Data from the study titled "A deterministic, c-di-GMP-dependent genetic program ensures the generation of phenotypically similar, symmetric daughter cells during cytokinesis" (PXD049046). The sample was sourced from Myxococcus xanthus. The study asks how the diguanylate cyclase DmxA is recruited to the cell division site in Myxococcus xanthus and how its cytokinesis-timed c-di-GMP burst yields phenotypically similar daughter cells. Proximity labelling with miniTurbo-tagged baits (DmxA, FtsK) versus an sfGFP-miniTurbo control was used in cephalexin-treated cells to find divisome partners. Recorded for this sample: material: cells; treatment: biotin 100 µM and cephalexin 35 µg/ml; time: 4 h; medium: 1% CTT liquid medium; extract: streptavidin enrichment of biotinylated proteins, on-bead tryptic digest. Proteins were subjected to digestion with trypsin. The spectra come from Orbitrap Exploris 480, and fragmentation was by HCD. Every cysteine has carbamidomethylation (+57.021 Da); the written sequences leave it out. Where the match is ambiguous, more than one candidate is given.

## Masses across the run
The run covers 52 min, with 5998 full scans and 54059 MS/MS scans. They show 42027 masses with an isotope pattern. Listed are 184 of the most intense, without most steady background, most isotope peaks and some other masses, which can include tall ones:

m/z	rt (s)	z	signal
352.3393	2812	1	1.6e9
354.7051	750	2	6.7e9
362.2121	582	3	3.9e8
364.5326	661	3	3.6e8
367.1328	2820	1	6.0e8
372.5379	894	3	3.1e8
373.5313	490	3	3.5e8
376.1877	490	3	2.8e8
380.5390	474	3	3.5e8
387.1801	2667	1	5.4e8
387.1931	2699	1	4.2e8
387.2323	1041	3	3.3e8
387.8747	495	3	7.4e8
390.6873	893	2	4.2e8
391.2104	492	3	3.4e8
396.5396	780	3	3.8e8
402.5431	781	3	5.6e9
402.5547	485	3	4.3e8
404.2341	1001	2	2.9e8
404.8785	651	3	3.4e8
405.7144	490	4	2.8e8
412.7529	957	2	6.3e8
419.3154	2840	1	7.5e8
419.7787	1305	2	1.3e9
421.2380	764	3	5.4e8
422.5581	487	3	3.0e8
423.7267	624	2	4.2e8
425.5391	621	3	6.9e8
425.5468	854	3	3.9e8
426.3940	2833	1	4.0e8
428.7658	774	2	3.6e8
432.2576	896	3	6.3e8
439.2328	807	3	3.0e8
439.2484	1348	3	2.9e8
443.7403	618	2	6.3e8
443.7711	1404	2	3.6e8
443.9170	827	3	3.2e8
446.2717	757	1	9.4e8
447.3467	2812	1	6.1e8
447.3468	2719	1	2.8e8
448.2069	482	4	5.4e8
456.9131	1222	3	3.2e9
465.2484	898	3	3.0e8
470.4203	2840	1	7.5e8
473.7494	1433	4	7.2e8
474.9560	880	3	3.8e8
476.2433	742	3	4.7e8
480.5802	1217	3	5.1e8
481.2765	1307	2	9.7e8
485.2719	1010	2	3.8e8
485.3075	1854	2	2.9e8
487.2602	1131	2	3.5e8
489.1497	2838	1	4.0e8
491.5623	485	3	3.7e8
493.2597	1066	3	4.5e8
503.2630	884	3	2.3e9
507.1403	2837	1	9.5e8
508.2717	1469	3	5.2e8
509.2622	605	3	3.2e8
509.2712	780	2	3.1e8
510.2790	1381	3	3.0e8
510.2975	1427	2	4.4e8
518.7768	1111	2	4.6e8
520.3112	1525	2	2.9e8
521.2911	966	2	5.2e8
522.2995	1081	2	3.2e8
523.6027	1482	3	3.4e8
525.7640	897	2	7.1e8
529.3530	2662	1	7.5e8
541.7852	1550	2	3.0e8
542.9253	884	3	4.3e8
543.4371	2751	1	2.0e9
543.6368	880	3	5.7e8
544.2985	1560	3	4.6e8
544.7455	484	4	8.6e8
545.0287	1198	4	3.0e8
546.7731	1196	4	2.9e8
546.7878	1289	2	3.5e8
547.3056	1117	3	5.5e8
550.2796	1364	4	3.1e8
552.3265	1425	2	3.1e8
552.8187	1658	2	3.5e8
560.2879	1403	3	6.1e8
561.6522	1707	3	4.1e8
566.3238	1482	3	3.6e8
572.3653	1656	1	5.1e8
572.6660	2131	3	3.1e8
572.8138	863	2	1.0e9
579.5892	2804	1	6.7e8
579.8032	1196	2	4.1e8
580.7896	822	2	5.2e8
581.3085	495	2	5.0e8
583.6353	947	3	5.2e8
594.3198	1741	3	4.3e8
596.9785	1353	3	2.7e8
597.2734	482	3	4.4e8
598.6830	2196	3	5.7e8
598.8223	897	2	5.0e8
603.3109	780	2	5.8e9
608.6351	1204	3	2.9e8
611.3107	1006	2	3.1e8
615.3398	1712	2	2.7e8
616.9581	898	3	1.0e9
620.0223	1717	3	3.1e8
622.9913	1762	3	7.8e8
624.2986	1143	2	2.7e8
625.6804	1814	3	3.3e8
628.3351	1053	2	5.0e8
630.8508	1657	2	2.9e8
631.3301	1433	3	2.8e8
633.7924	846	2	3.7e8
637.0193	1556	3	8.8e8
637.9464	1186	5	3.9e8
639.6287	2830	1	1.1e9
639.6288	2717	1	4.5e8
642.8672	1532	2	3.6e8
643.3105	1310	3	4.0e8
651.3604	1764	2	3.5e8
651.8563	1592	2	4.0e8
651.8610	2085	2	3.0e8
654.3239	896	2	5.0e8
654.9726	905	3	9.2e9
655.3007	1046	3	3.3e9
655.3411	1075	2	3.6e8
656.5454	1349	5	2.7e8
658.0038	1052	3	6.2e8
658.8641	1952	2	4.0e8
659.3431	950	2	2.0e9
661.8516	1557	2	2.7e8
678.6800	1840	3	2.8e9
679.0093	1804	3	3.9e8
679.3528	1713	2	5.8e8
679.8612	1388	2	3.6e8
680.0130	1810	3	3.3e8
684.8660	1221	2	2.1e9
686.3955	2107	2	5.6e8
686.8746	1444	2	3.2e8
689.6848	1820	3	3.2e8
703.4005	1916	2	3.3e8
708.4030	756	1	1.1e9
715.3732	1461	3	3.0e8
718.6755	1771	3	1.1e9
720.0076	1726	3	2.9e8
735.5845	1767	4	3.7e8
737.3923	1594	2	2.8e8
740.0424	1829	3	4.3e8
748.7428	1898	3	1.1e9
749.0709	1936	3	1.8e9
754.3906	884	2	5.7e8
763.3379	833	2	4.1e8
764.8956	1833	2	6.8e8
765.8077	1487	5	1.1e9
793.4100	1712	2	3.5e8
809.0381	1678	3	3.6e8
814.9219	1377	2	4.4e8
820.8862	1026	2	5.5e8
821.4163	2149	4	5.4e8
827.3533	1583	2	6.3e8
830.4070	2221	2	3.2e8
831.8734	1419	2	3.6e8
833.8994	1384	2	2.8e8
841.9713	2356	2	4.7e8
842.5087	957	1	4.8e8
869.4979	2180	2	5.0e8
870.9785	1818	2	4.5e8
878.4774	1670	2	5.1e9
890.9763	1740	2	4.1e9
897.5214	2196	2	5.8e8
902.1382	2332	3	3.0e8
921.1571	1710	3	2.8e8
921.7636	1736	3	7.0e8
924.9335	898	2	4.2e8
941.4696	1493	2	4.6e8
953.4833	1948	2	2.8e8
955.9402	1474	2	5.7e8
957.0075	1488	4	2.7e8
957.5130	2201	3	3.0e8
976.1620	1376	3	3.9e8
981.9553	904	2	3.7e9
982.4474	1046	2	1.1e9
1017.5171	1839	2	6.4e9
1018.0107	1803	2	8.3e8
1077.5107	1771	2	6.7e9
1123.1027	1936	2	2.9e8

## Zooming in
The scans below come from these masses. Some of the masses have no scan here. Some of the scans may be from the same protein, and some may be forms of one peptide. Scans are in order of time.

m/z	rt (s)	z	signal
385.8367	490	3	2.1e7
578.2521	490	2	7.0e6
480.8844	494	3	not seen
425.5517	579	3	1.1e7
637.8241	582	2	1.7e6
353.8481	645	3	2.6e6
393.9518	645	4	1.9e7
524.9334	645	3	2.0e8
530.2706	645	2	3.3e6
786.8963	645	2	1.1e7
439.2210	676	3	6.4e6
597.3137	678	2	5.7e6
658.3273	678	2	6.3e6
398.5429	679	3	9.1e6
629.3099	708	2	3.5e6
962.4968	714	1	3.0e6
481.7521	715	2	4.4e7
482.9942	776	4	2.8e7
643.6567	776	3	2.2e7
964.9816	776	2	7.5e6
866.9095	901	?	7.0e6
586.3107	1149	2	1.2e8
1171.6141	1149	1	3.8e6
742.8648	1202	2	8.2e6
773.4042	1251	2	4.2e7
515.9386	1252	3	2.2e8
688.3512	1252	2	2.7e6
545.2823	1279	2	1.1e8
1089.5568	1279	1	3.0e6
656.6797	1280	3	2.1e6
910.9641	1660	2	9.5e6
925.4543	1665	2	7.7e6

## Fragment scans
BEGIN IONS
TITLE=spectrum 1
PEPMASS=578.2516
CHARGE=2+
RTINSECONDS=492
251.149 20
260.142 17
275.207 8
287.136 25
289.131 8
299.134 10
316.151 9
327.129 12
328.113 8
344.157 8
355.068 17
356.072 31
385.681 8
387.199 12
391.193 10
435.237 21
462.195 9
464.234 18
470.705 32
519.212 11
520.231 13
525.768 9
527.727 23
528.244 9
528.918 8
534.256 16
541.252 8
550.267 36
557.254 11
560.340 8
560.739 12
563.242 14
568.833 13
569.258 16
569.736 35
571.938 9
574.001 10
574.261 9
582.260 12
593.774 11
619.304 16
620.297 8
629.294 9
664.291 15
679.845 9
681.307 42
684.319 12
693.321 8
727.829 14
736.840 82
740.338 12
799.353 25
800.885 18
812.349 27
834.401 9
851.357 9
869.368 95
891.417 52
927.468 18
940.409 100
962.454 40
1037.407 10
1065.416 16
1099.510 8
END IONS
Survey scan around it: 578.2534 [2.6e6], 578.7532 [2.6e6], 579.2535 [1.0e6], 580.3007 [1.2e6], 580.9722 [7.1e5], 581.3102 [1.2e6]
Peak annotations: 275.207 y(2), 287.136 b(3), 289.131 CK internal, 327.129 b(4)-NH3, 344.157 b(4), 435.237 y(3), 462.195 y(8)-NH3++, 470.705 y(8)++, 519.212 y(9)-NH3++, 527.727 y(9)++, 550.267 y(4), 569.736 precursor-NH3++, 664.291 y(5)-NH3, 681.307 y(5), 812.349 y(6), 851.357 y(7)-H2O, 869.368 y(7), 940.409 y(8), 1037.407 y(9)-NH3
Match: TNAGMMDCKK - 99%
Protein: Elongation factor Ts (tsf, Q1D1I0)

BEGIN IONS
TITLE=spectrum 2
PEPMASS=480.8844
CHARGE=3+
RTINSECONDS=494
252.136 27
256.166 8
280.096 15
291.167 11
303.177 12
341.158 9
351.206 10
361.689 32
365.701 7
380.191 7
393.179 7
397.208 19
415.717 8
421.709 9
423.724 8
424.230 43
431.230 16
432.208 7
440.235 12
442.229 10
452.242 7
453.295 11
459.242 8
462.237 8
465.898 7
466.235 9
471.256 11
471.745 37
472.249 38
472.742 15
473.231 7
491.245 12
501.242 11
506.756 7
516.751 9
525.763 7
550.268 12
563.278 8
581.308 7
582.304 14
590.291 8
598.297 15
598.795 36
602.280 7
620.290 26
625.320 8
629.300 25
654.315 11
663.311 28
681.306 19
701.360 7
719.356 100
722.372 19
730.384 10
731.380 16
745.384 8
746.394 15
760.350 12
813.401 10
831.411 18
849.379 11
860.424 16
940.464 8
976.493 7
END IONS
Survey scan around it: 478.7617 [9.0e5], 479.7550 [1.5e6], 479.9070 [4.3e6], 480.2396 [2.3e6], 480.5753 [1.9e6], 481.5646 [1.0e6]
Relative to scan 1, this peptide measures about 285.14 Da heavier. Recurring here: that scan's y(4) and y(5). Moved by the same mass: that scan's b(4) to 629.300 (b(6) here).
Peak annotations: 341.158 y(5)++, 501.242 b(4), 550.268 y(4), 629.300 b(6), 681.306 y(5), 760.350 b(7)
Match: ERTNAGMMDCKK - 90%
Protein: Elongation factor Ts (tsf, Q1D1I0)

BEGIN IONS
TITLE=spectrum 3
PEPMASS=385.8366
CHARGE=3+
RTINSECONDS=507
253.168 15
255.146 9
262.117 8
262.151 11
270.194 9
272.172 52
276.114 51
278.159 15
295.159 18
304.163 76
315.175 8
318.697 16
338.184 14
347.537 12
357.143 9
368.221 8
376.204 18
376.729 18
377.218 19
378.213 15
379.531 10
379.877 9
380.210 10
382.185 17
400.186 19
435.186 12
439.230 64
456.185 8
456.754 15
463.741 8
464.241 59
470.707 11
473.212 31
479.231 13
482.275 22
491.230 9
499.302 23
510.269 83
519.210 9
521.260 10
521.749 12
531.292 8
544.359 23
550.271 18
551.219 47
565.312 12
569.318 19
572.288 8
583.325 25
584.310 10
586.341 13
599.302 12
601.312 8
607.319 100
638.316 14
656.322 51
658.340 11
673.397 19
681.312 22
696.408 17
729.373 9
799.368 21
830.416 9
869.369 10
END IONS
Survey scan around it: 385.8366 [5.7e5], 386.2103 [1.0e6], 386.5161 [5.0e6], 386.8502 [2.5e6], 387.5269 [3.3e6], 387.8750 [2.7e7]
The same neutral mass as scan 1, at another charge and at about the same time. The peaks in common include scan 1's y(4), y(5), y(7) and y(8)++.
Peak annotations: 435.186 y(7)++, 470.707 y(8)++, 519.210 y(9)-NH3++, 550.271 y(4), 681.312 y(5), 869.369 y(7)
Match: TNAGMMDCKK - 90%
Protein: Elongation factor Ts (tsf, Q1D1I0)

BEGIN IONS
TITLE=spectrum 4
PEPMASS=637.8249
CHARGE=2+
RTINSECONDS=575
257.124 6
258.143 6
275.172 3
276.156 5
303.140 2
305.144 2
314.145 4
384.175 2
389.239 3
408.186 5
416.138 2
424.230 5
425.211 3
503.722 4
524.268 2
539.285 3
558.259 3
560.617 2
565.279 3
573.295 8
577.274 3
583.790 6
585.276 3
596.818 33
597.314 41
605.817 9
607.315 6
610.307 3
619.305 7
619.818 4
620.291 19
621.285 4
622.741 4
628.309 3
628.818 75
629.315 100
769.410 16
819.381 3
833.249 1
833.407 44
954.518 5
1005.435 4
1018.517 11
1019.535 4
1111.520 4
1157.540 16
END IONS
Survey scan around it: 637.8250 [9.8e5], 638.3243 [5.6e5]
Peak annotations: 257.124 b(2), 258.143 y(2)-H2O, 276.156 y(2), 314.145 b(3), 389.239 y(3), 424.230 b(4)-H2O, 425.211 b(4)-NH3, 539.285 b(5), 558.259 PEAM[Oxidation]L internal, 565.279 y(10)-NH3++, 607.315 y(5), 628.818 precursor-H2O++, 629.315 precursor-NH3++, 769.410 y(7)-CH4SO, 833.407 y(7), 954.518 y(9)-CH4SO, 1018.517 y(9), 1111.520 b(10)-NH3
Match: QQGKPEAM[Oxidation]LEK - 99%
Protein: Elongation factor Ts (tsf, Q1D1I0)

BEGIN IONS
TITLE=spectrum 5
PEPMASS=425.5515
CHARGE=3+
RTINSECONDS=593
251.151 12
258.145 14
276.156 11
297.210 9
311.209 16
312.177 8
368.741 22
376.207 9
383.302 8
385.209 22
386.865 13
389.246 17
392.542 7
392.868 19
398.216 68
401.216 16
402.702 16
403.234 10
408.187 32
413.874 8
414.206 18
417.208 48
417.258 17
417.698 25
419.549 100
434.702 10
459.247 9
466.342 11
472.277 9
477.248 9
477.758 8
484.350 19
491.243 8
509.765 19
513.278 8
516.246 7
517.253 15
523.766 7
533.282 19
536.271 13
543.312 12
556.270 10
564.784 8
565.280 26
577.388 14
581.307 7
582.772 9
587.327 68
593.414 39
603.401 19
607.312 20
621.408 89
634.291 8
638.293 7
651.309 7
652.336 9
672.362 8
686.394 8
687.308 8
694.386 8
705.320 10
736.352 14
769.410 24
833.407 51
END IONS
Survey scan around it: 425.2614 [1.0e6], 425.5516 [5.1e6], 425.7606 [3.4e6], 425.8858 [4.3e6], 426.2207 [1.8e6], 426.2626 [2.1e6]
Same neutral mass as scan 4, at another charge and at about the same time. Recurring here: that scan's y(2), y(5) and y(7).
Peak annotations: 258.145 y(2)-H2O, 276.156 y(2), 385.209 y(7)-CH4SO++, 417.208 y(7)++, 419.549 precursor-H2O+++, 434.702 b(8)-H2O++, 472.277 y(4)-CH4SO, 491.243 b(9)-H2O++, 509.765 y(9)++, 536.271 y(4), 543.312 y(5)-CH4SO, 564.784 y(10)-H2O++, 565.280 y(10)-NH3++, 607.312 y(5), 651.309 b(6)-NH3, 736.352 y(6), 769.410 y(7)-CH4SO, 833.407 y(7)
Match: QQGKPEAM[Oxidation]LEK - 99%
Protein: Elongation factor Ts (tsf, Q1D1I0)

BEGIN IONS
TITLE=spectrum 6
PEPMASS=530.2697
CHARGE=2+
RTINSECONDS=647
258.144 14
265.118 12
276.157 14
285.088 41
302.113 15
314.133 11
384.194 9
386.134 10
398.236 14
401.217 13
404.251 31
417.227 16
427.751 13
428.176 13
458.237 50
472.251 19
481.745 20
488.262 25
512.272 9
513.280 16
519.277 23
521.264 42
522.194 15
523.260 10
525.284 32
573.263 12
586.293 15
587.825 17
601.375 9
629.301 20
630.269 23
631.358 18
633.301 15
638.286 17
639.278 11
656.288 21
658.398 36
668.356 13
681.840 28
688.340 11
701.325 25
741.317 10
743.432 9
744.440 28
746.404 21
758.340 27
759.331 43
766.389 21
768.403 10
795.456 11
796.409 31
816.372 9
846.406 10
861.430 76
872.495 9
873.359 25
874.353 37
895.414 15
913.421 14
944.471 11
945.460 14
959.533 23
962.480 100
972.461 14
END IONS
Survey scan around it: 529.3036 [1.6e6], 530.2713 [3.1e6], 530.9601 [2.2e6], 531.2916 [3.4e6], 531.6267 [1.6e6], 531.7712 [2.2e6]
Peak annotations: 258.144 y(2)-H2O, 276.157 y(2), 314.133 b(3), 404.251 y(3), 428.176 b(4), 481.745 y(8)++, 519.277 y(4), 521.264 precursor-H2O++, 656.288 b(6), 746.404 y(6), 861.430 y(7), 895.414 b(8)-H2O, 913.421 b(8), 944.471 y(8)-H2O, 945.460 y(8)-NH3, 962.480 y(8)
Match: PTDNLDKEK - 99%
Protein: Elongation factor Ts (tsf, Q1D1I0)

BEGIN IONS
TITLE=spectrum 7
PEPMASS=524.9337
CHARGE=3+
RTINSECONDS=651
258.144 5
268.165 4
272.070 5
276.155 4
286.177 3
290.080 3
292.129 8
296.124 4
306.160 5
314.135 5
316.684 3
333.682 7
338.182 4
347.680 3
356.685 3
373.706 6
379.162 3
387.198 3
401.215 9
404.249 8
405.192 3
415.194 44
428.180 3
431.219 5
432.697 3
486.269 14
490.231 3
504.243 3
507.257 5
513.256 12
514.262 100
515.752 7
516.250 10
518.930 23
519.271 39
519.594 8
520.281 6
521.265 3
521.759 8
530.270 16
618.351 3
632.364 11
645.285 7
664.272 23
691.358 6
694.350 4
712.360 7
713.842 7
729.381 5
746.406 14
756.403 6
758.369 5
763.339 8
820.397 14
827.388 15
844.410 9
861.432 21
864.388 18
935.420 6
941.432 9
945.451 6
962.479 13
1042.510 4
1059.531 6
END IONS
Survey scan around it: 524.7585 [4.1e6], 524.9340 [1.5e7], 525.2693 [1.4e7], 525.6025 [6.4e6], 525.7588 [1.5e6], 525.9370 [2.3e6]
Relative to scan 6, this peptide measures about 513.25 Da heavier. The two peak together, so the shorter may have broken off the longer in the ion source. The peaks in common include scan 6's y(2), y(3), y(6), y(7) and y(8). Shifted by that mass: scan 6's b(3) to 827.388 (b(7) here), b(4) to 941.432 (b(8) here).
Peak annotations: 258.144 y(2)-H2O, 276.155 y(2), 296.124 PTD-H2O internal, 306.160 b(5)++, 314.135 PTD internal, 316.684 y(5)++, 347.680 b(6)-H2O++, 356.685 b(6)++, 373.706 y(6)++, 387.198 a(3), 404.249 y(3), 405.192 b(7)-H2O++, 415.194 b(3), 428.180 PTDN internal, 431.219 y(7)++, 486.269 a(4), 514.262 b(4), 518.930 precursor-H2O+++, 521.265 y(9)-H2O++, 521.759 y(9)-NH3++, 530.270 y(9)++, 632.364 y(5), 694.350 b(6)-H2O, 712.360 b(6), 713.842 b(12)++, 729.381 y(6)-NH3, 746.406 y(6), 827.388 b(7), 844.410 y(7)-NH3, 861.432 y(7), 941.432 b(8), 945.451 y(8)-NH3, 962.479 y(8), 1042.510 y(9)-NH3, 1059.531 y(9)
Match: REEVPTDNLDKEK - 99%
Protein: Elongation factor Ts (tsf, Q1D1I0)

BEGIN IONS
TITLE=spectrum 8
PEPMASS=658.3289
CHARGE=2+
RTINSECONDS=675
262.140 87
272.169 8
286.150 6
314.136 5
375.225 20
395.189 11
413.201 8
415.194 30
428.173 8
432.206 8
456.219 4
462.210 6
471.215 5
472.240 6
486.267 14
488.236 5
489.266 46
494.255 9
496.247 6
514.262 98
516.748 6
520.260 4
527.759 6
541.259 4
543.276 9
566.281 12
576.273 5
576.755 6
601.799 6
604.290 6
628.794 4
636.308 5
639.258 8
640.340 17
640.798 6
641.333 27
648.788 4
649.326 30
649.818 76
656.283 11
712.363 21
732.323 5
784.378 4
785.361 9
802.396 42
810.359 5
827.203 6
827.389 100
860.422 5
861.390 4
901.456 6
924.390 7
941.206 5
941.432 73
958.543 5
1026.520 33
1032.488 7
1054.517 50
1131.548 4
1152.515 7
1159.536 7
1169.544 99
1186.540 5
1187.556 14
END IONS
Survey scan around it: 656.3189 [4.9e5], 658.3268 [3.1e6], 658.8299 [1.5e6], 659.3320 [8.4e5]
Against scan 7, this peptide measures about 257.14 Da lighter. Recurring here: that scan's b(3), b(4), b(6), b(7) and b(8). Shifted by that mass: that scan's y(5) to 375.225 (y(3) here), y(6) to 489.266 (y(4) here), y(7) to 604.290 (y(5) here), y(9) to 802.396 (y(7) here).
Peak annotations: 262.140 y(2), 286.150 b(2), 314.136 PTD internal, 375.225 y(3), 413.201 VPTD internal, 415.194 b(3), 462.210 b(8)-H2O++, 471.215 b(8)++, 472.240 y(4)-NH3, 486.267 a(4), 489.266 y(4), 496.247 b(4)-H2O, 514.262 b(4), 527.759 b(9)++, 541.259 PTDNL internal, 576.273 b(10)-H2O++, 576.755 b(10)-NH3++, 604.290 y(5), 649.326 precursor-H2O++, 649.818 precursor-NH3++, 712.363 b(6), 784.378 y(7)-H2O, 785.361 y(7)-NH3, 802.396 y(7), 810.359 b(7)-NH3, 827.389 b(7), 901.456 y(8), 941.432 b(8), 1026.520 a(9), 1054.517 b(9), 1152.515 b(10)-NH3, 1159.536 y(10), 1169.544 b(10)
Match: REEVPTDNLDK - 99%
Protein: Elongation factor Ts (tsf, Q1D1I0)

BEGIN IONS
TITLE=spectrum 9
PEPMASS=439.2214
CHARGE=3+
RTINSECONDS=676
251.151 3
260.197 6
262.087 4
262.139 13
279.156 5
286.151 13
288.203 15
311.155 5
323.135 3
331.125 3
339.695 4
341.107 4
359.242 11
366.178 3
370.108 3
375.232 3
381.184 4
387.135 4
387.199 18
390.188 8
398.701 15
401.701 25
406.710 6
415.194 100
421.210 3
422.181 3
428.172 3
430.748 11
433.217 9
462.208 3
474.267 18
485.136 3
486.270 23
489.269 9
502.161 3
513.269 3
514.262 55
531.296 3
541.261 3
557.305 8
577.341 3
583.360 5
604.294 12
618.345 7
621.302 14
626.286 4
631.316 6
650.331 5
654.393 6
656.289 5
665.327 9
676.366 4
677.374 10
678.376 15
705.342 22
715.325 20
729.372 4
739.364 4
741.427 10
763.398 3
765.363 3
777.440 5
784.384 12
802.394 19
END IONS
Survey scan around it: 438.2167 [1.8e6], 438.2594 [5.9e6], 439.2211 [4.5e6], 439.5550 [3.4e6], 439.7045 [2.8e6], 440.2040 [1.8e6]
The same neutral mass as scan 8, in a different charge state and at about the same time. Recurring here: scan 8's b(2), b(3), b(4), y(2), y(4), y(5) and y(7).
Peak annotations: 262.139 y(2), 286.151 b(2), 331.125 TDN internal, 387.199 a(3), 401.701 y(7)++, 415.194 b(3), 433.217 precursor-H2O+++, 486.270 a(4), 489.269 y(4), 514.262 b(4), 541.261 PTDNL internal, 604.294 y(5), 656.289 PTDNLD internal, 705.342 y(6), 784.384 y(7)-H2O, 802.394 y(7)
Match: REEVPTDNLDK - 99%
Protein: Elongation factor Ts (tsf, Q1D1I0)

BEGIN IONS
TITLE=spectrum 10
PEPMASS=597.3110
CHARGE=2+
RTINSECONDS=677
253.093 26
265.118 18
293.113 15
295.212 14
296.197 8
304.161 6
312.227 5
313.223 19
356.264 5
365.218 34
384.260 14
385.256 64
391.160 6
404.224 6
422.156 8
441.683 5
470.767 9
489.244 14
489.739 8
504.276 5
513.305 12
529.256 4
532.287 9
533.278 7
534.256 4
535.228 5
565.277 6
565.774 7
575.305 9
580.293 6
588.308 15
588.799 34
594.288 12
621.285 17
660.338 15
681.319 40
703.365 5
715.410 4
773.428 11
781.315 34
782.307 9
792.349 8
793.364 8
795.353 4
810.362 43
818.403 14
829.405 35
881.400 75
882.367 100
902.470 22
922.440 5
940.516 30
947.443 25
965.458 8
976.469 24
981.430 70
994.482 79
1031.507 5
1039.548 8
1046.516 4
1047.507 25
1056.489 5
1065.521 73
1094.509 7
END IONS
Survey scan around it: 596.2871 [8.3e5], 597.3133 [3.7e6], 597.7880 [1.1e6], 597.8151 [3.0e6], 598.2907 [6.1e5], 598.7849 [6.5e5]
Peak annotations: 295.212 b(3)-H2O, 296.197 b(3)-NH3, 313.223 b(3), 356.264 a(4), 365.218 y(3), 384.260 b(4), 391.160 GDFA internal, 513.305 b(5), 588.308 precursor-H2O++, 588.799 precursor-NH3++, 594.288 y(6), 681.319 y(7), 792.349 y(8)-H2O, 810.362 y(8), 829.405 b(9), 881.400 y(9), 976.469 b(10), 994.482 y(10), 1047.507 b(11), 1065.521 y(11)
Match: KALAESGGDFAK - 99%
Protein: Elongation factor Ts (tsf, Q1D1I0)
Likely interfering peptide: YEELQQTAGR (2+), giving 293.113 b(2), 404.224 y(4), 422.156 b(3), 532.287 y(5), 660.338 y(6), 773.428 y(7), 902.470 y(8), 1031.507 y(9)

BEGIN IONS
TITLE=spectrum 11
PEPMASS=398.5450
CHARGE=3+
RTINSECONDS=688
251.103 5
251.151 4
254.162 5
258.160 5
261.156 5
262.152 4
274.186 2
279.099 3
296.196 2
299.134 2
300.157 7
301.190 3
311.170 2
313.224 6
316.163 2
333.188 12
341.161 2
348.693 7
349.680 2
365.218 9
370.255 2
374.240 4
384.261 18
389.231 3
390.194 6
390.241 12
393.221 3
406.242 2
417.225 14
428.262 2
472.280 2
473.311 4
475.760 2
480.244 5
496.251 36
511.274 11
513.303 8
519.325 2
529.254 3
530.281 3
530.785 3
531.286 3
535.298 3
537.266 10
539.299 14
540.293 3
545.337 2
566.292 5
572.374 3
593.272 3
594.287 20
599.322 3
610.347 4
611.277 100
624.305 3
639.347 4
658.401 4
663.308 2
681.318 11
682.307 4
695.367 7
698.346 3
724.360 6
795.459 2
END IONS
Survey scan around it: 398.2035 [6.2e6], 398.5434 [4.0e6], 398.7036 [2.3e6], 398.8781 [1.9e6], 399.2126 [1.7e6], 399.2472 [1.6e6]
The same neutral mass as scan 10, at another charge and at about the same time. Shared peaks include that scan's b(3), b(4), b(5), y(3), y(6) and y(7).
Peak annotations: 296.196 b(3)-NH3, 313.224 b(3), 341.161 y(7)++, 365.218 y(3), 384.261 b(4), 480.244 y(4), 513.303 b(5), 537.266 y(5), 594.287 y(6), 639.347 b(7)-H2O, 663.308 y(7)-H2O, 681.318 y(7)
Match: KALAESGGDFAK - 99%
Protein: Elongation factor Ts (tsf, Q1D1I0)
Likely interfering peptide: ALDYASR (2+), giving 262.152 y(2), 300.157 b(3), 333.188 y(3), 496.251 y(4), 611.277 y(5), 724.360 y(6)

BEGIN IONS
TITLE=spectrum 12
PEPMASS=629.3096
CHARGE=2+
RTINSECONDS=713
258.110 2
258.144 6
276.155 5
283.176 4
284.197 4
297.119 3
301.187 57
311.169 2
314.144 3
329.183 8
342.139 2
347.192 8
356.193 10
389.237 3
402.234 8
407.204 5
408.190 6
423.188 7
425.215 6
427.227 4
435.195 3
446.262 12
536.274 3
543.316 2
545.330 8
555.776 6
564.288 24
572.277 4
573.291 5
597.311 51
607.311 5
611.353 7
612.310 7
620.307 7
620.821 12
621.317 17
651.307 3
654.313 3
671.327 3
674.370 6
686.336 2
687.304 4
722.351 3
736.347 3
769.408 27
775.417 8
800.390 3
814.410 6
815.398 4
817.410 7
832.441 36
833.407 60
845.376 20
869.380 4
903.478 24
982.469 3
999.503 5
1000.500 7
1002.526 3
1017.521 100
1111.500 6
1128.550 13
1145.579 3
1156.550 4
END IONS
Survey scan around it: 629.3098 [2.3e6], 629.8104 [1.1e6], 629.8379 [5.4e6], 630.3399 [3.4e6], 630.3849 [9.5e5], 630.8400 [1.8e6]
Compared with scan 5, the neutral mass is about 17.03 Da lighter. The peaks in common include scan 5's y(2), y(4), y(5), y(6) and y(7).
Peak annotations: 258.144 y(2)-H2O, 276.155 y(2), 283.176 GKP internal, 297.119 b(3), 389.237 y(3), 407.204 b(4)-H2O, 408.190 b(4)-NH3, 425.215 b(4), 435.195 b(8)++, 536.274 y(4), 543.316 y(5)-CH4SO, 597.311 precursor-CH4SO++, 607.311 y(5), 620.307 precursor-H2O++, 651.307 b(6), 687.304 PEAM[Oxidation]LE internal, 722.351 b(7), 736.347 y(6), 769.408 y(7)-CH4SO, 815.398 y(7)-H2O, 833.407 y(7), 869.380 b(8), 982.469 b(9), 1000.500 y(9)-H2O, 1111.500 b(10)
Match: [Gln->pyro-Glu]-QQGKPEAM[Oxidation]LEK - 99%
Protein: Elongation factor Ts (tsf, Q1D1I0)

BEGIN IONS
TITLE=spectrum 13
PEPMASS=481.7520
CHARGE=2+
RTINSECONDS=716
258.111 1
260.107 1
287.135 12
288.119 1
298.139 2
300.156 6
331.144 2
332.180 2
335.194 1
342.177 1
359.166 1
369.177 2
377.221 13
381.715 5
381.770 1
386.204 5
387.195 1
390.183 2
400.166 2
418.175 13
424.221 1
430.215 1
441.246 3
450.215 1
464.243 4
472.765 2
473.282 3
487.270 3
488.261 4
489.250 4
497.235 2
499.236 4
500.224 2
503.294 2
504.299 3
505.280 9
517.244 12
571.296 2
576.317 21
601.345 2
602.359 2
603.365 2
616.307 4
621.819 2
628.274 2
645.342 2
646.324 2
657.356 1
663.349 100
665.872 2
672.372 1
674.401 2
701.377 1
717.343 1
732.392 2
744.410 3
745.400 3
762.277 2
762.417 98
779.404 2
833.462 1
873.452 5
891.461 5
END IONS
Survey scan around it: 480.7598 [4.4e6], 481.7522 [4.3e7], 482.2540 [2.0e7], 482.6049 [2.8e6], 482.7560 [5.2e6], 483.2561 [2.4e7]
Peak annotations: 260.107 QM internal, 287.135 SAQ internal, 300.156 b(3), 331.144 AQM internal, 332.180 y(6)++, 369.177 b(4)-H2O, 377.221 y(3), 381.715 y(7)++, 386.204 VSAQ internal, 418.175 SAQM internal, 430.215 AQMV internal, 487.270 y(4)-H2O, 505.280 y(4), 576.317 y(5), 645.342 y(6)-H2O, 646.324 y(6)-NH3, 663.349 y(6), 744.410 y(7)-H2O, 762.417 y(7), 873.452 y(8)-H2O, 891.461 y(8)
Match: AEVSAQMVK - 99%
Protein: Elongation factor Ts (tsf, Q1D1I0)

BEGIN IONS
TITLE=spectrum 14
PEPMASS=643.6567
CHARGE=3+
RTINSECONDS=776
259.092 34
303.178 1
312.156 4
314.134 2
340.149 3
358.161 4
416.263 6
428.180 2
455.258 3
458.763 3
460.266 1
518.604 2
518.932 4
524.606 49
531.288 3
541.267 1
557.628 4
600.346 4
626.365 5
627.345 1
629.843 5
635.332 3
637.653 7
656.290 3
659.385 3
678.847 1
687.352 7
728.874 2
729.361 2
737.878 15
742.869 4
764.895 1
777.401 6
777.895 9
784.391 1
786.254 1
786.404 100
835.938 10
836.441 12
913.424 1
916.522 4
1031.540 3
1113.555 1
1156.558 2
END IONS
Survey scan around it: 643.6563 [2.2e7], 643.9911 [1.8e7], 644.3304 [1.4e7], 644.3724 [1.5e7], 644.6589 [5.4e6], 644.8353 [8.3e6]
Peak annotations: 259.092 b(2), 303.178 y(2), 314.134 PTD internal, 340.149 b(3)-H2O, 358.161 b(3), 416.263 y(3), 428.180 PTDN internal, 458.763 y(7)++, 524.606 y(13)+++, 531.288 y(4), 557.628 y(14)+++, 629.843 y(10)++, 637.653 precursor-H2O+++, 656.290 PTDNLD internal, 659.385 y(5), 678.847 y(11)-NH3++, 687.352 y(11)++, 728.874 y(12)-H2O++, 729.361 y(12)-NH3++, 737.878 y(12)++, 777.401 y(13)-H2O++, 777.895 y(13)-NH3++, 786.404 y(13)++, 835.938 y(14)++, 836.441 y(14)++ iso1, 916.522 y(7), 1031.540 y(8)
Match: EEVPTDNLDKEKDIQR - 99%
Protein: Elongation factor Ts (tsf, Q1D1I0)

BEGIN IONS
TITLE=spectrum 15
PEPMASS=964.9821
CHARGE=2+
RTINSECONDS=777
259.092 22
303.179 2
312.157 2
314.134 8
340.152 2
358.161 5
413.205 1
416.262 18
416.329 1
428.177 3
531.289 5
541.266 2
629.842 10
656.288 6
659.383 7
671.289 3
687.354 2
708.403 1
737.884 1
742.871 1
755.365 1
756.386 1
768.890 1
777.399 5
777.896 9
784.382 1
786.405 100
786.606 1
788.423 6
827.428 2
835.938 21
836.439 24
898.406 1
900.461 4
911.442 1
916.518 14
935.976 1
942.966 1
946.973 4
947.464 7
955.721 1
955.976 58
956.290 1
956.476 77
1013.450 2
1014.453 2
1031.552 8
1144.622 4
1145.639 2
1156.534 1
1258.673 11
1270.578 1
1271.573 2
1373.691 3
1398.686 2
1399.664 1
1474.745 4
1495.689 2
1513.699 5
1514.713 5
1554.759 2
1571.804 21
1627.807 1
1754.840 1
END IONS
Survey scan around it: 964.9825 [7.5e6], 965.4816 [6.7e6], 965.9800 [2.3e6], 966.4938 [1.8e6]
The same neutral mass as scan 14, at another charge and at about the same time. Shared peaks include scan 14's y(5), y(7), y(8), y(10)++, y(11)++, y(12)++, y(13)++ and y(14)++.
Peak annotations: 259.092 b(2), 303.179 y(2), 314.134 PTD internal, 340.152 b(3)-H2O, 358.161 b(3), 413.205 VPTD internal, 416.262 y(3), 428.177 PTDN internal, 531.289 y(4), 541.266 PTDNL internal, 629.842 y(10)++, 656.288 PTDNLD internal, 659.383 y(5), 671.289 b(6), 687.354 y(11)++, 737.884 y(12)++, 777.399 y(13)-H2O++, 777.896 y(13)-NH3++, 786.405 y(13)++, 788.423 y(6), 827.428 y(14)-NH3++, 835.938 y(14)++, 836.439 y(14)++ iso1, 898.406 b(8), 900.461 y(15)++, 916.518 y(7), 955.976 precursor-H2O++, 956.476 precursor-NH3++, 1013.450 b(9), 1014.453 b(9) iso1, 1031.552 y(8), 1144.622 y(9), 1258.673 y(10), 1270.578 b(11), 1271.573 b(11) iso1, 1373.691 y(11), 1398.686 b(12), 1474.745 y(12), 1495.689 b(13)-H2O, 1513.699 b(13), 1514.713 b(13) iso1, 1571.804 y(13), 1754.840 b(15)
Match: EEVPTDNLDKEKDIQR - 99%
Protein: Elongation factor Ts (tsf, Q1D1I0)

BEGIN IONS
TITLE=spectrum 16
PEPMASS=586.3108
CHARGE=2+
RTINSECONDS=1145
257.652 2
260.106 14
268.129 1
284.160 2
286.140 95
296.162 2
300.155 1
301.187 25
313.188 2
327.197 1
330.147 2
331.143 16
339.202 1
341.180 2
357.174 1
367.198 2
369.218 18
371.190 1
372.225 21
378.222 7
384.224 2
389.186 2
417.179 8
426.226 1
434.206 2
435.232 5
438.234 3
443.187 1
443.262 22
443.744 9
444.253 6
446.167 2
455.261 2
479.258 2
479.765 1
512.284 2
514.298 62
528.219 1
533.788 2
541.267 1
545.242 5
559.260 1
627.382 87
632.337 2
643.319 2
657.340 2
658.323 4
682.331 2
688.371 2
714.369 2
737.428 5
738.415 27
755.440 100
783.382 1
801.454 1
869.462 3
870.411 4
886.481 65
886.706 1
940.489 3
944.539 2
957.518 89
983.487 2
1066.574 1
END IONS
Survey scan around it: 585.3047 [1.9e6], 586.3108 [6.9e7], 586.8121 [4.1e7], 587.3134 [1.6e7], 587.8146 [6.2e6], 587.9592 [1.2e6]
Peak annotations: 257.652 y(6)++, 260.106 MQ internal, 268.129 b(3)-H2O, 284.160 y(3)-NH3, 286.140 b(3), 301.187 y(3), 313.188 QIA internal, 331.143 AMQ internal, 372.225 y(4), 378.222 y(8)++, 384.224 QIAA internal, 389.186 a(4), 417.179 b(4), 435.232 y(9)-NH3++, 443.262 y(5), 443.744 y(9)++, 479.258 y(10)++, 514.298 y(6), 545.242 b(5), 627.382 y(7), 658.323 b(6), 738.415 y(8)-NH3, 755.440 y(8), 869.462 y(9)-NH3, 886.481 y(9), 940.489 y(10)-NH3, 957.518 y(10)
Match: DVAMQIAAAGPK - 99%
Protein: Elongation factor Ts (tsf, Q1D1I0)

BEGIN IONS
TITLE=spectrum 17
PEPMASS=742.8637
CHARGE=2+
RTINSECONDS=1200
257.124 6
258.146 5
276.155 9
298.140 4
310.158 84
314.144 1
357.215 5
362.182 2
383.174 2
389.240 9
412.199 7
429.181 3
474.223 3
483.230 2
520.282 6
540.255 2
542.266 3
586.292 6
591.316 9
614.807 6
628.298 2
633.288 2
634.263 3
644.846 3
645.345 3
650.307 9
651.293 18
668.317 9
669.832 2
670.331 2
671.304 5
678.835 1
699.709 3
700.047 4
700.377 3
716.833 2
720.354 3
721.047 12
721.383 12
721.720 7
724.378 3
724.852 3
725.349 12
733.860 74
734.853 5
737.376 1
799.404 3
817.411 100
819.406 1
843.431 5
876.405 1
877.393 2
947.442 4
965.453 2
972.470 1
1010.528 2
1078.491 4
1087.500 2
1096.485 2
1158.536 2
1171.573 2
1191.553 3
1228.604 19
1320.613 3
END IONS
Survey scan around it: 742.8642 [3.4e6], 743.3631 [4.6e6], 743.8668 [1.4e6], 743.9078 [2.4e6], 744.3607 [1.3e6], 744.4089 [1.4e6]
Relative to scan 4, this peptide measures about 210.08 Da heavier. The peaks in common include scan 4's b(2), b(3), y(2) and y(3). Shifted by that mass: that scan's y(5) to 817.411 (y(7) here), y(9) to 1228.604.
Peak annotations: 257.124 b(2), 258.146 y(2)-H2O, 276.155 y(2), 298.140 PEA internal, 314.144 b(3), 389.240 y(3), 412.199 GK[Biotin] internal, 429.181 PEAM internal, 474.223 b(7)-H2O++, 483.230 b(7)++, 520.282 y(4), 540.255 QGK[Biotin] internal, 542.266 PEAML internal, 586.292 y(8)++, 591.316 y(5), 614.807 y(9)++, 650.307 b(4)-H2O, 651.293 b(4)-NH3, 668.317 b(4), 669.832 y(10)-H2O++, 670.331 y(10)-NH3++, 671.304 PEAMLE internal, 678.835 y(10)++, 720.354 y(6), 733.860 precursor-H2O++, 799.404 y(7)-H2O, 817.411 y(7), 876.405 b(6)-H2O, 877.393 b(6)-NH3, 947.442 b(7)-H2O, 965.453 b(7), 1078.491 b(8)-H2O, 1096.485 b(8), 1171.573 y(8), 1191.553 b(9)-H2O, 1228.604 y(9), 1320.613 b(10)-H2O
Match: QQGK[Biotin]PEAMLEK - 90%
Protein: Elongation factor Ts (tsf, Q1D1I0)

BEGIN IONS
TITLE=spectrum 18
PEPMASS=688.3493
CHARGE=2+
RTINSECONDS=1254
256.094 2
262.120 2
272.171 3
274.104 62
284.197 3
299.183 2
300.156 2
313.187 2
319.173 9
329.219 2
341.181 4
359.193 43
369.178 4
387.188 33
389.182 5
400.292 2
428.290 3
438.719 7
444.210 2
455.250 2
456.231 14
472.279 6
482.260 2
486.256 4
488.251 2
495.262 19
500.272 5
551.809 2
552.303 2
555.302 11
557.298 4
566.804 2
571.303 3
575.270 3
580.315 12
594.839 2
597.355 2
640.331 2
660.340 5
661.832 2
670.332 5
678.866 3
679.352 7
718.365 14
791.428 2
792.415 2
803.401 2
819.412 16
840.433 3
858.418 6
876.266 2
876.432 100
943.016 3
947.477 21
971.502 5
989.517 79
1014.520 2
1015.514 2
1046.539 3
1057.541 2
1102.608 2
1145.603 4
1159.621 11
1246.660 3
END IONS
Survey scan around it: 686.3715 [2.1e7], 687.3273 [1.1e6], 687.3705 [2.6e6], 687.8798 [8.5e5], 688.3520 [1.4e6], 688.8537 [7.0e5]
Peak annotations: 256.094 b(3)-H2O, 274.104 b(3), 284.197 GII internal, 300.156 EGI internal, 319.173 y(3), 359.193 a(4), 369.178 b(4)-H2O, 387.188 b(4), 438.719 y(8)++, 456.231 y(4), 472.279 a(5), 482.260 b(5)-H2O, 486.256 y(9)-H2O++, 495.262 y(9)++, 500.272 b(5), 551.809 y(10)++, 555.302 y(5), 557.298 b(6), 580.315 y(11)++, 640.331 b(7)-H2O, 679.352 precursor-H2O++, 718.365 y(6), 803.401 b(8)-H2O, 819.412 y(7), 858.418 y(8)-H2O, 876.432 y(8), 971.502 y(9)-H2O, 989.517 y(9), 1057.541 b(10), 1102.608 y(10), 1159.621 y(11)
Match: SEGIIGTYVHSGR - 99%
Protein: Elongation factor Ts (tsf, Q1D1I0)

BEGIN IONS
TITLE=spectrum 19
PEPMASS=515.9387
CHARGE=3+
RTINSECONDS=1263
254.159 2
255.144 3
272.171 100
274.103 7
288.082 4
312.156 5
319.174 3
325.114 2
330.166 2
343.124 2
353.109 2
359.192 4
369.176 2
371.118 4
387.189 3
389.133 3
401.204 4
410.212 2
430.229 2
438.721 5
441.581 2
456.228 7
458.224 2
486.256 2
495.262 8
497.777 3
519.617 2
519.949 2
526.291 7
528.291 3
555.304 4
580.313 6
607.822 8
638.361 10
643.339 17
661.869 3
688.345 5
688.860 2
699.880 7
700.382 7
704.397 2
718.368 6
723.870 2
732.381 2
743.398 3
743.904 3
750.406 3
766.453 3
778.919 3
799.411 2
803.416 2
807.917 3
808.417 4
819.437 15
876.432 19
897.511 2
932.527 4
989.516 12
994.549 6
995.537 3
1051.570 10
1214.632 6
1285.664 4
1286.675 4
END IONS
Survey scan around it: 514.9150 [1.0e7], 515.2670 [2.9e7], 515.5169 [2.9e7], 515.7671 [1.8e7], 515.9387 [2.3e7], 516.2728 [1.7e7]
Compared with scan 18, this peptide measures about 170.11 Da heavier. The two peak together, so the shorter may have broken off the longer in the ion source. The peaks in common include that scan's y(4), y(5), y(6), y(8), y(8)++, y(9), y(9)++ and y(11)++.
Peak annotations: 274.103 SEG internal, 319.174 y(3), 359.192 a(4), 369.176 b(4)-H2O, 387.189 b(4), 401.204 y(7)-H2O++, 410.212 y(7)++, 430.229 y(12)+++, 438.721 y(8)++, 456.228 y(4), 486.256 y(9)-H2O++, 495.262 y(9)++, 555.304 y(5), 580.313 y(11)++, 688.345 y(13)++, 718.368 y(6), 723.870 y(14)++, 876.432 y(8), 989.516 y(9)
Match: VASEGIIGTYVHSGR - 99%
Protein: Elongation factor Ts (tsf, Q1D1I0)

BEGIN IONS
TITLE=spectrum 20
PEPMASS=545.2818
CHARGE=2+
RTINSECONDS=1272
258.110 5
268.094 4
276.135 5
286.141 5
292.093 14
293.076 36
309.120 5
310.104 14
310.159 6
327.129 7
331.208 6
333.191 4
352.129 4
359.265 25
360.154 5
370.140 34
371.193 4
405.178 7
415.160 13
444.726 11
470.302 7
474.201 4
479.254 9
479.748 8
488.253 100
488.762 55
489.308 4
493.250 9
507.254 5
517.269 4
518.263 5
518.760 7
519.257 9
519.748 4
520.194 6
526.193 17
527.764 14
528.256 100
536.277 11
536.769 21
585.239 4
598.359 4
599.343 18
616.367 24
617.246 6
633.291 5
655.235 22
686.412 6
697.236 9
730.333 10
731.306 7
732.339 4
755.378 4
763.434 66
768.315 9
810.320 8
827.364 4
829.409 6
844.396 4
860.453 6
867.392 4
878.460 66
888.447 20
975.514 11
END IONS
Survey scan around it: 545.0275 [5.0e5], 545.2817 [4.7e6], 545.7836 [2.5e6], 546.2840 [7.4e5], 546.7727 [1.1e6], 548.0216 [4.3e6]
Peak annotations: 258.110 QE internal, 276.135 FQ internal, 309.120 b(3)-H2O, 310.104 b(3)-NH3, 327.129 b(3), 359.265 y(3), 360.154 PDF internal, 371.193 QEL internal, 405.178 FQE internal, 470.302 y(4)-H2O, 474.201 b(4), 479.254 y(8)-H2O++, 479.748 y(8)-NH3++, 518.263 FQEL internal, 536.277 precursor-H2O++, 536.769 precursor-NH3++, 598.359 y(5)-H2O, 599.343 y(5)-NH3, 616.367 y(5), 731.306 b(6), 763.434 y(6), 827.364 b(7)-NH3, 860.453 y(7)-H2O, 878.460 y(7), 975.514 y(8)
Match: NPDFQELVK - 99%
Protein: Elongation factor Ts (tsf, Q1D1I0)

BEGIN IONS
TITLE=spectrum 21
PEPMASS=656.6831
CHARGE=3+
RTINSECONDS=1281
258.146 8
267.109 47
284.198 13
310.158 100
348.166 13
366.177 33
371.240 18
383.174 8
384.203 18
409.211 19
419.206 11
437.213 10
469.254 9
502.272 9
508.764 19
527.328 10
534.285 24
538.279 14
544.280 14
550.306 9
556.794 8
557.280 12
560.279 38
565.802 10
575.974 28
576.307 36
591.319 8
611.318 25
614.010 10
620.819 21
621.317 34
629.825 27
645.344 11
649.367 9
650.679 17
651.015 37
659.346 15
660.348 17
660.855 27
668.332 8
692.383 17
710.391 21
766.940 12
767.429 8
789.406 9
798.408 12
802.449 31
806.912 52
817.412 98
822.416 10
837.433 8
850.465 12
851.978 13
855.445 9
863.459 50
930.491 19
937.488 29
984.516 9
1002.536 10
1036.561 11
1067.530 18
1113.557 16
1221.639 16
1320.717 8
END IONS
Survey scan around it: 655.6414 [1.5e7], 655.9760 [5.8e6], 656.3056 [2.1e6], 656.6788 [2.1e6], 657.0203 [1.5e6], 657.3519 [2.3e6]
Peak annotations: 258.146 y(2)-H2O, 409.211 y(7)++, 502.272 y(4)-H2O, 538.279 y(12)+++, 556.794 y(10)-H2O++, 557.280 y(10)-NH3++, 565.802 y(10)++, 575.974 y(13)+++, 576.307 b(8)++, 591.319 y(5), 620.819 y(11)-H2O++, 621.317 y(11)-NH3++, 629.825 y(11)++, 650.679 precursor-H2O+++, 651.015 precursor-NH3+++, 692.383 b(4)-H2O, 710.391 b(4), 798.408 y(12)-NH3++, 806.912 y(12)++, 817.412 y(7), 863.459 y(13)++, 984.516 y(9)-H2O, 1002.536 y(9), 1113.557 y(10)-NH3
Match: EILK[Biotin]QQGKPEAMLEK - 45%; alternatively ELLK[Biotin]QQGKPEAMLEK - 45%
The I/L forms fit the peaks equally well.
Protein: Elongation factor Ts (tsf, Q1D1I0)

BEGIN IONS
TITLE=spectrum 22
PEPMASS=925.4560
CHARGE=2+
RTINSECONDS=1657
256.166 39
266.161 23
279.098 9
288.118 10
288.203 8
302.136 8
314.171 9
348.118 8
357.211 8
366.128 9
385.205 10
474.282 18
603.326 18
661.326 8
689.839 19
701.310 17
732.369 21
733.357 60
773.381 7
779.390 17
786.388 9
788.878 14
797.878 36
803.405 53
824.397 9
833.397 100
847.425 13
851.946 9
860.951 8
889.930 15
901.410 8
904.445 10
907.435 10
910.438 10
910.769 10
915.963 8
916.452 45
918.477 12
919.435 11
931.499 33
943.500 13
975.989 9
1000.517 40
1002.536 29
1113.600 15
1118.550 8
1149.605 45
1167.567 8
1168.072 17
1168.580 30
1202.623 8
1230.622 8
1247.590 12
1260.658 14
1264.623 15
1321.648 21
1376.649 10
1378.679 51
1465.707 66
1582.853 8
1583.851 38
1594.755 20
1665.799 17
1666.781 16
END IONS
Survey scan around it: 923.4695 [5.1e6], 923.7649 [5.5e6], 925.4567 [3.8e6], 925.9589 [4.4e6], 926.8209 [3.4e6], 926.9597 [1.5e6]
Peak annotations: 256.166 b(3), 288.118 AES internal, 288.203 y(2), 314.171 LAE internal, 357.211 a(4), 385.205 b(4), 474.282 y(3), 603.326 y(4), 661.326 y(11)++, 689.839 y(12)++, 701.310 b(8), 732.369 y(5), 733.357 y(13)++, 788.878 y(14)-H2O++, 797.878 y(14)++, 803.405 y(6), 824.397 y(15)-H2O++, 833.397 y(15)++, 901.410 b(10)-H2O, 916.452 precursor-H2O++, 931.499 y(7), 1002.536 y(8), 1118.550 b(12), 1149.605 y(9), 1247.590 b(13), 1264.623 y(10), 1321.648 y(11), 1378.679 y(12), 1465.707 y(13), 1594.755 y(14), 1665.799 y(15)
Match: ALAESGGDFAKAEEWLR - 99%
Protein: Elongation factor Ts (tsf, Q1D1I0)

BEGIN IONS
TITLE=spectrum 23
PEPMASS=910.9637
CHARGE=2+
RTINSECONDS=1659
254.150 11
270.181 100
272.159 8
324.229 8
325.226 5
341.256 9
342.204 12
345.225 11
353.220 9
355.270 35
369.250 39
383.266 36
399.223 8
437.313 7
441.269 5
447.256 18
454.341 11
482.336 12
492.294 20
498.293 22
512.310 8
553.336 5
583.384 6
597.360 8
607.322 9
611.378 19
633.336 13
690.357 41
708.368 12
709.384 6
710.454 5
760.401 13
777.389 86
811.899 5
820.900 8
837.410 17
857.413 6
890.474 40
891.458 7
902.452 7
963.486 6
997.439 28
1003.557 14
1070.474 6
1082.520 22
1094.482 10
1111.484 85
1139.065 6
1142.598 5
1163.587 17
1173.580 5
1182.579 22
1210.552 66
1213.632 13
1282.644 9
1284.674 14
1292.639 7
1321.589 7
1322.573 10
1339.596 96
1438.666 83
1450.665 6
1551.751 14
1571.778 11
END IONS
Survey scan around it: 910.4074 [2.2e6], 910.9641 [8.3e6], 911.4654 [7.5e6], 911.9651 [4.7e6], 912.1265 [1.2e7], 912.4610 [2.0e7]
Peak annotations: 270.181 b(3), 342.204 IVE internal, 345.225 y(3), 355.270 a(4), 369.250 GVIV internal, 383.266 b(4), 441.269 VIVE internal, 454.341 a(5), 482.336 b(5), 492.294 y(4), 583.384 a(6), 607.322 y(5), 611.378 b(6), 690.357 y(6)-H2O, 708.368 y(6), 837.410 y(7), 902.452 precursor-NH3++, 997.439 y(8), 1111.484 y(9), 1210.552 y(10), 1321.589 y(11)-H2O, 1322.573 y(11)-NH3, 1339.596 y(11), 1438.666 y(12), 1551.751 y(13)
Match: IGVIVEVNCETDFVAR - 99%
Protein: Elongation factor Ts (tsf, Q1D1I0)

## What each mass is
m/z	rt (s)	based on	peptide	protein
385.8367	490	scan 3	TNAGMMDCKK	tsf
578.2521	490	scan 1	TNAGMMDCKK	tsf
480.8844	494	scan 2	ERTNAGMMDCKK	tsf
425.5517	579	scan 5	QQGKPEAM[Oxidation]LEK	tsf
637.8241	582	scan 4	QQGKPEAM[Oxidation]LEK	tsf
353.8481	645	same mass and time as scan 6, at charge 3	PTDNLDKEK	tsf
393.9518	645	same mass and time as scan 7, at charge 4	REEVPTDNLDKEK	tsf
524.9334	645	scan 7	REEVPTDNLDKEK	tsf
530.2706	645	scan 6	PTDNLDKEK	tsf
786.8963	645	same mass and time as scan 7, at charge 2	REEVPTDNLDKEK	tsf
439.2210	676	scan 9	REEVPTDNLDK	tsf
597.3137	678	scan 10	KALAESGGDFAK	tsf
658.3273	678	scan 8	REEVPTDNLDK	tsf
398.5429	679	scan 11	KALAESGGDFAK	tsf
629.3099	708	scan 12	[Gln->pyro-Glu]-QQGKPEAM[Oxidation]LEK	tsf
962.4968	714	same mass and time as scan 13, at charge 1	AEVSAQMVK	tsf
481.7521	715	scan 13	AEVSAQMVK	tsf
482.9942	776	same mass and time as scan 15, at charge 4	EEVPTDNLDKEKDIQR	tsf
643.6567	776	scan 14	EEVPTDNLDKEKDIQR	tsf
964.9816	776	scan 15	EEVPTDNLDKEKDIQR	tsf
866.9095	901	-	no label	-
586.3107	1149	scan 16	DVAMQIAAAGPK	tsf
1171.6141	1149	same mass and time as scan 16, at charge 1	DVAMQIAAAGPK	tsf
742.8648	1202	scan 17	QQGK[Biotin]PEAMLEK	tsf
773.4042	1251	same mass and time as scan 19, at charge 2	VASEGIIGTYVHSGR	tsf
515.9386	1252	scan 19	VASEGIIGTYVHSGR	tsf
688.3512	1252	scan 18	SEGIIGTYVHSGR	tsf
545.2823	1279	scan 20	NPDFQELVK	tsf
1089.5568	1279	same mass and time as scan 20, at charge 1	NPDFQELVK	tsf
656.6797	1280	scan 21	EILK[Biotin]QQGKPEAMLEK (I or L uncertain)	tsf
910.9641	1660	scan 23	IGVIVEVNCETDFVAR	tsf
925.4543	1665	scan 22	ALAESGGDFAKAEEWLR	tsf

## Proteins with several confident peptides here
- Scans 1, 2, 3, 4, 5, 6, 7, 8, 9, 10, 11, 12, 13, 14, 15, 16, 17, 18, 19, 20, 21, 22 and 23: 16 peptides of Elongation factor Ts (tsf, Q1D1I0). These scans cover residues 2-10, 14-42, 56-107 and 111-142 of its 217 residues.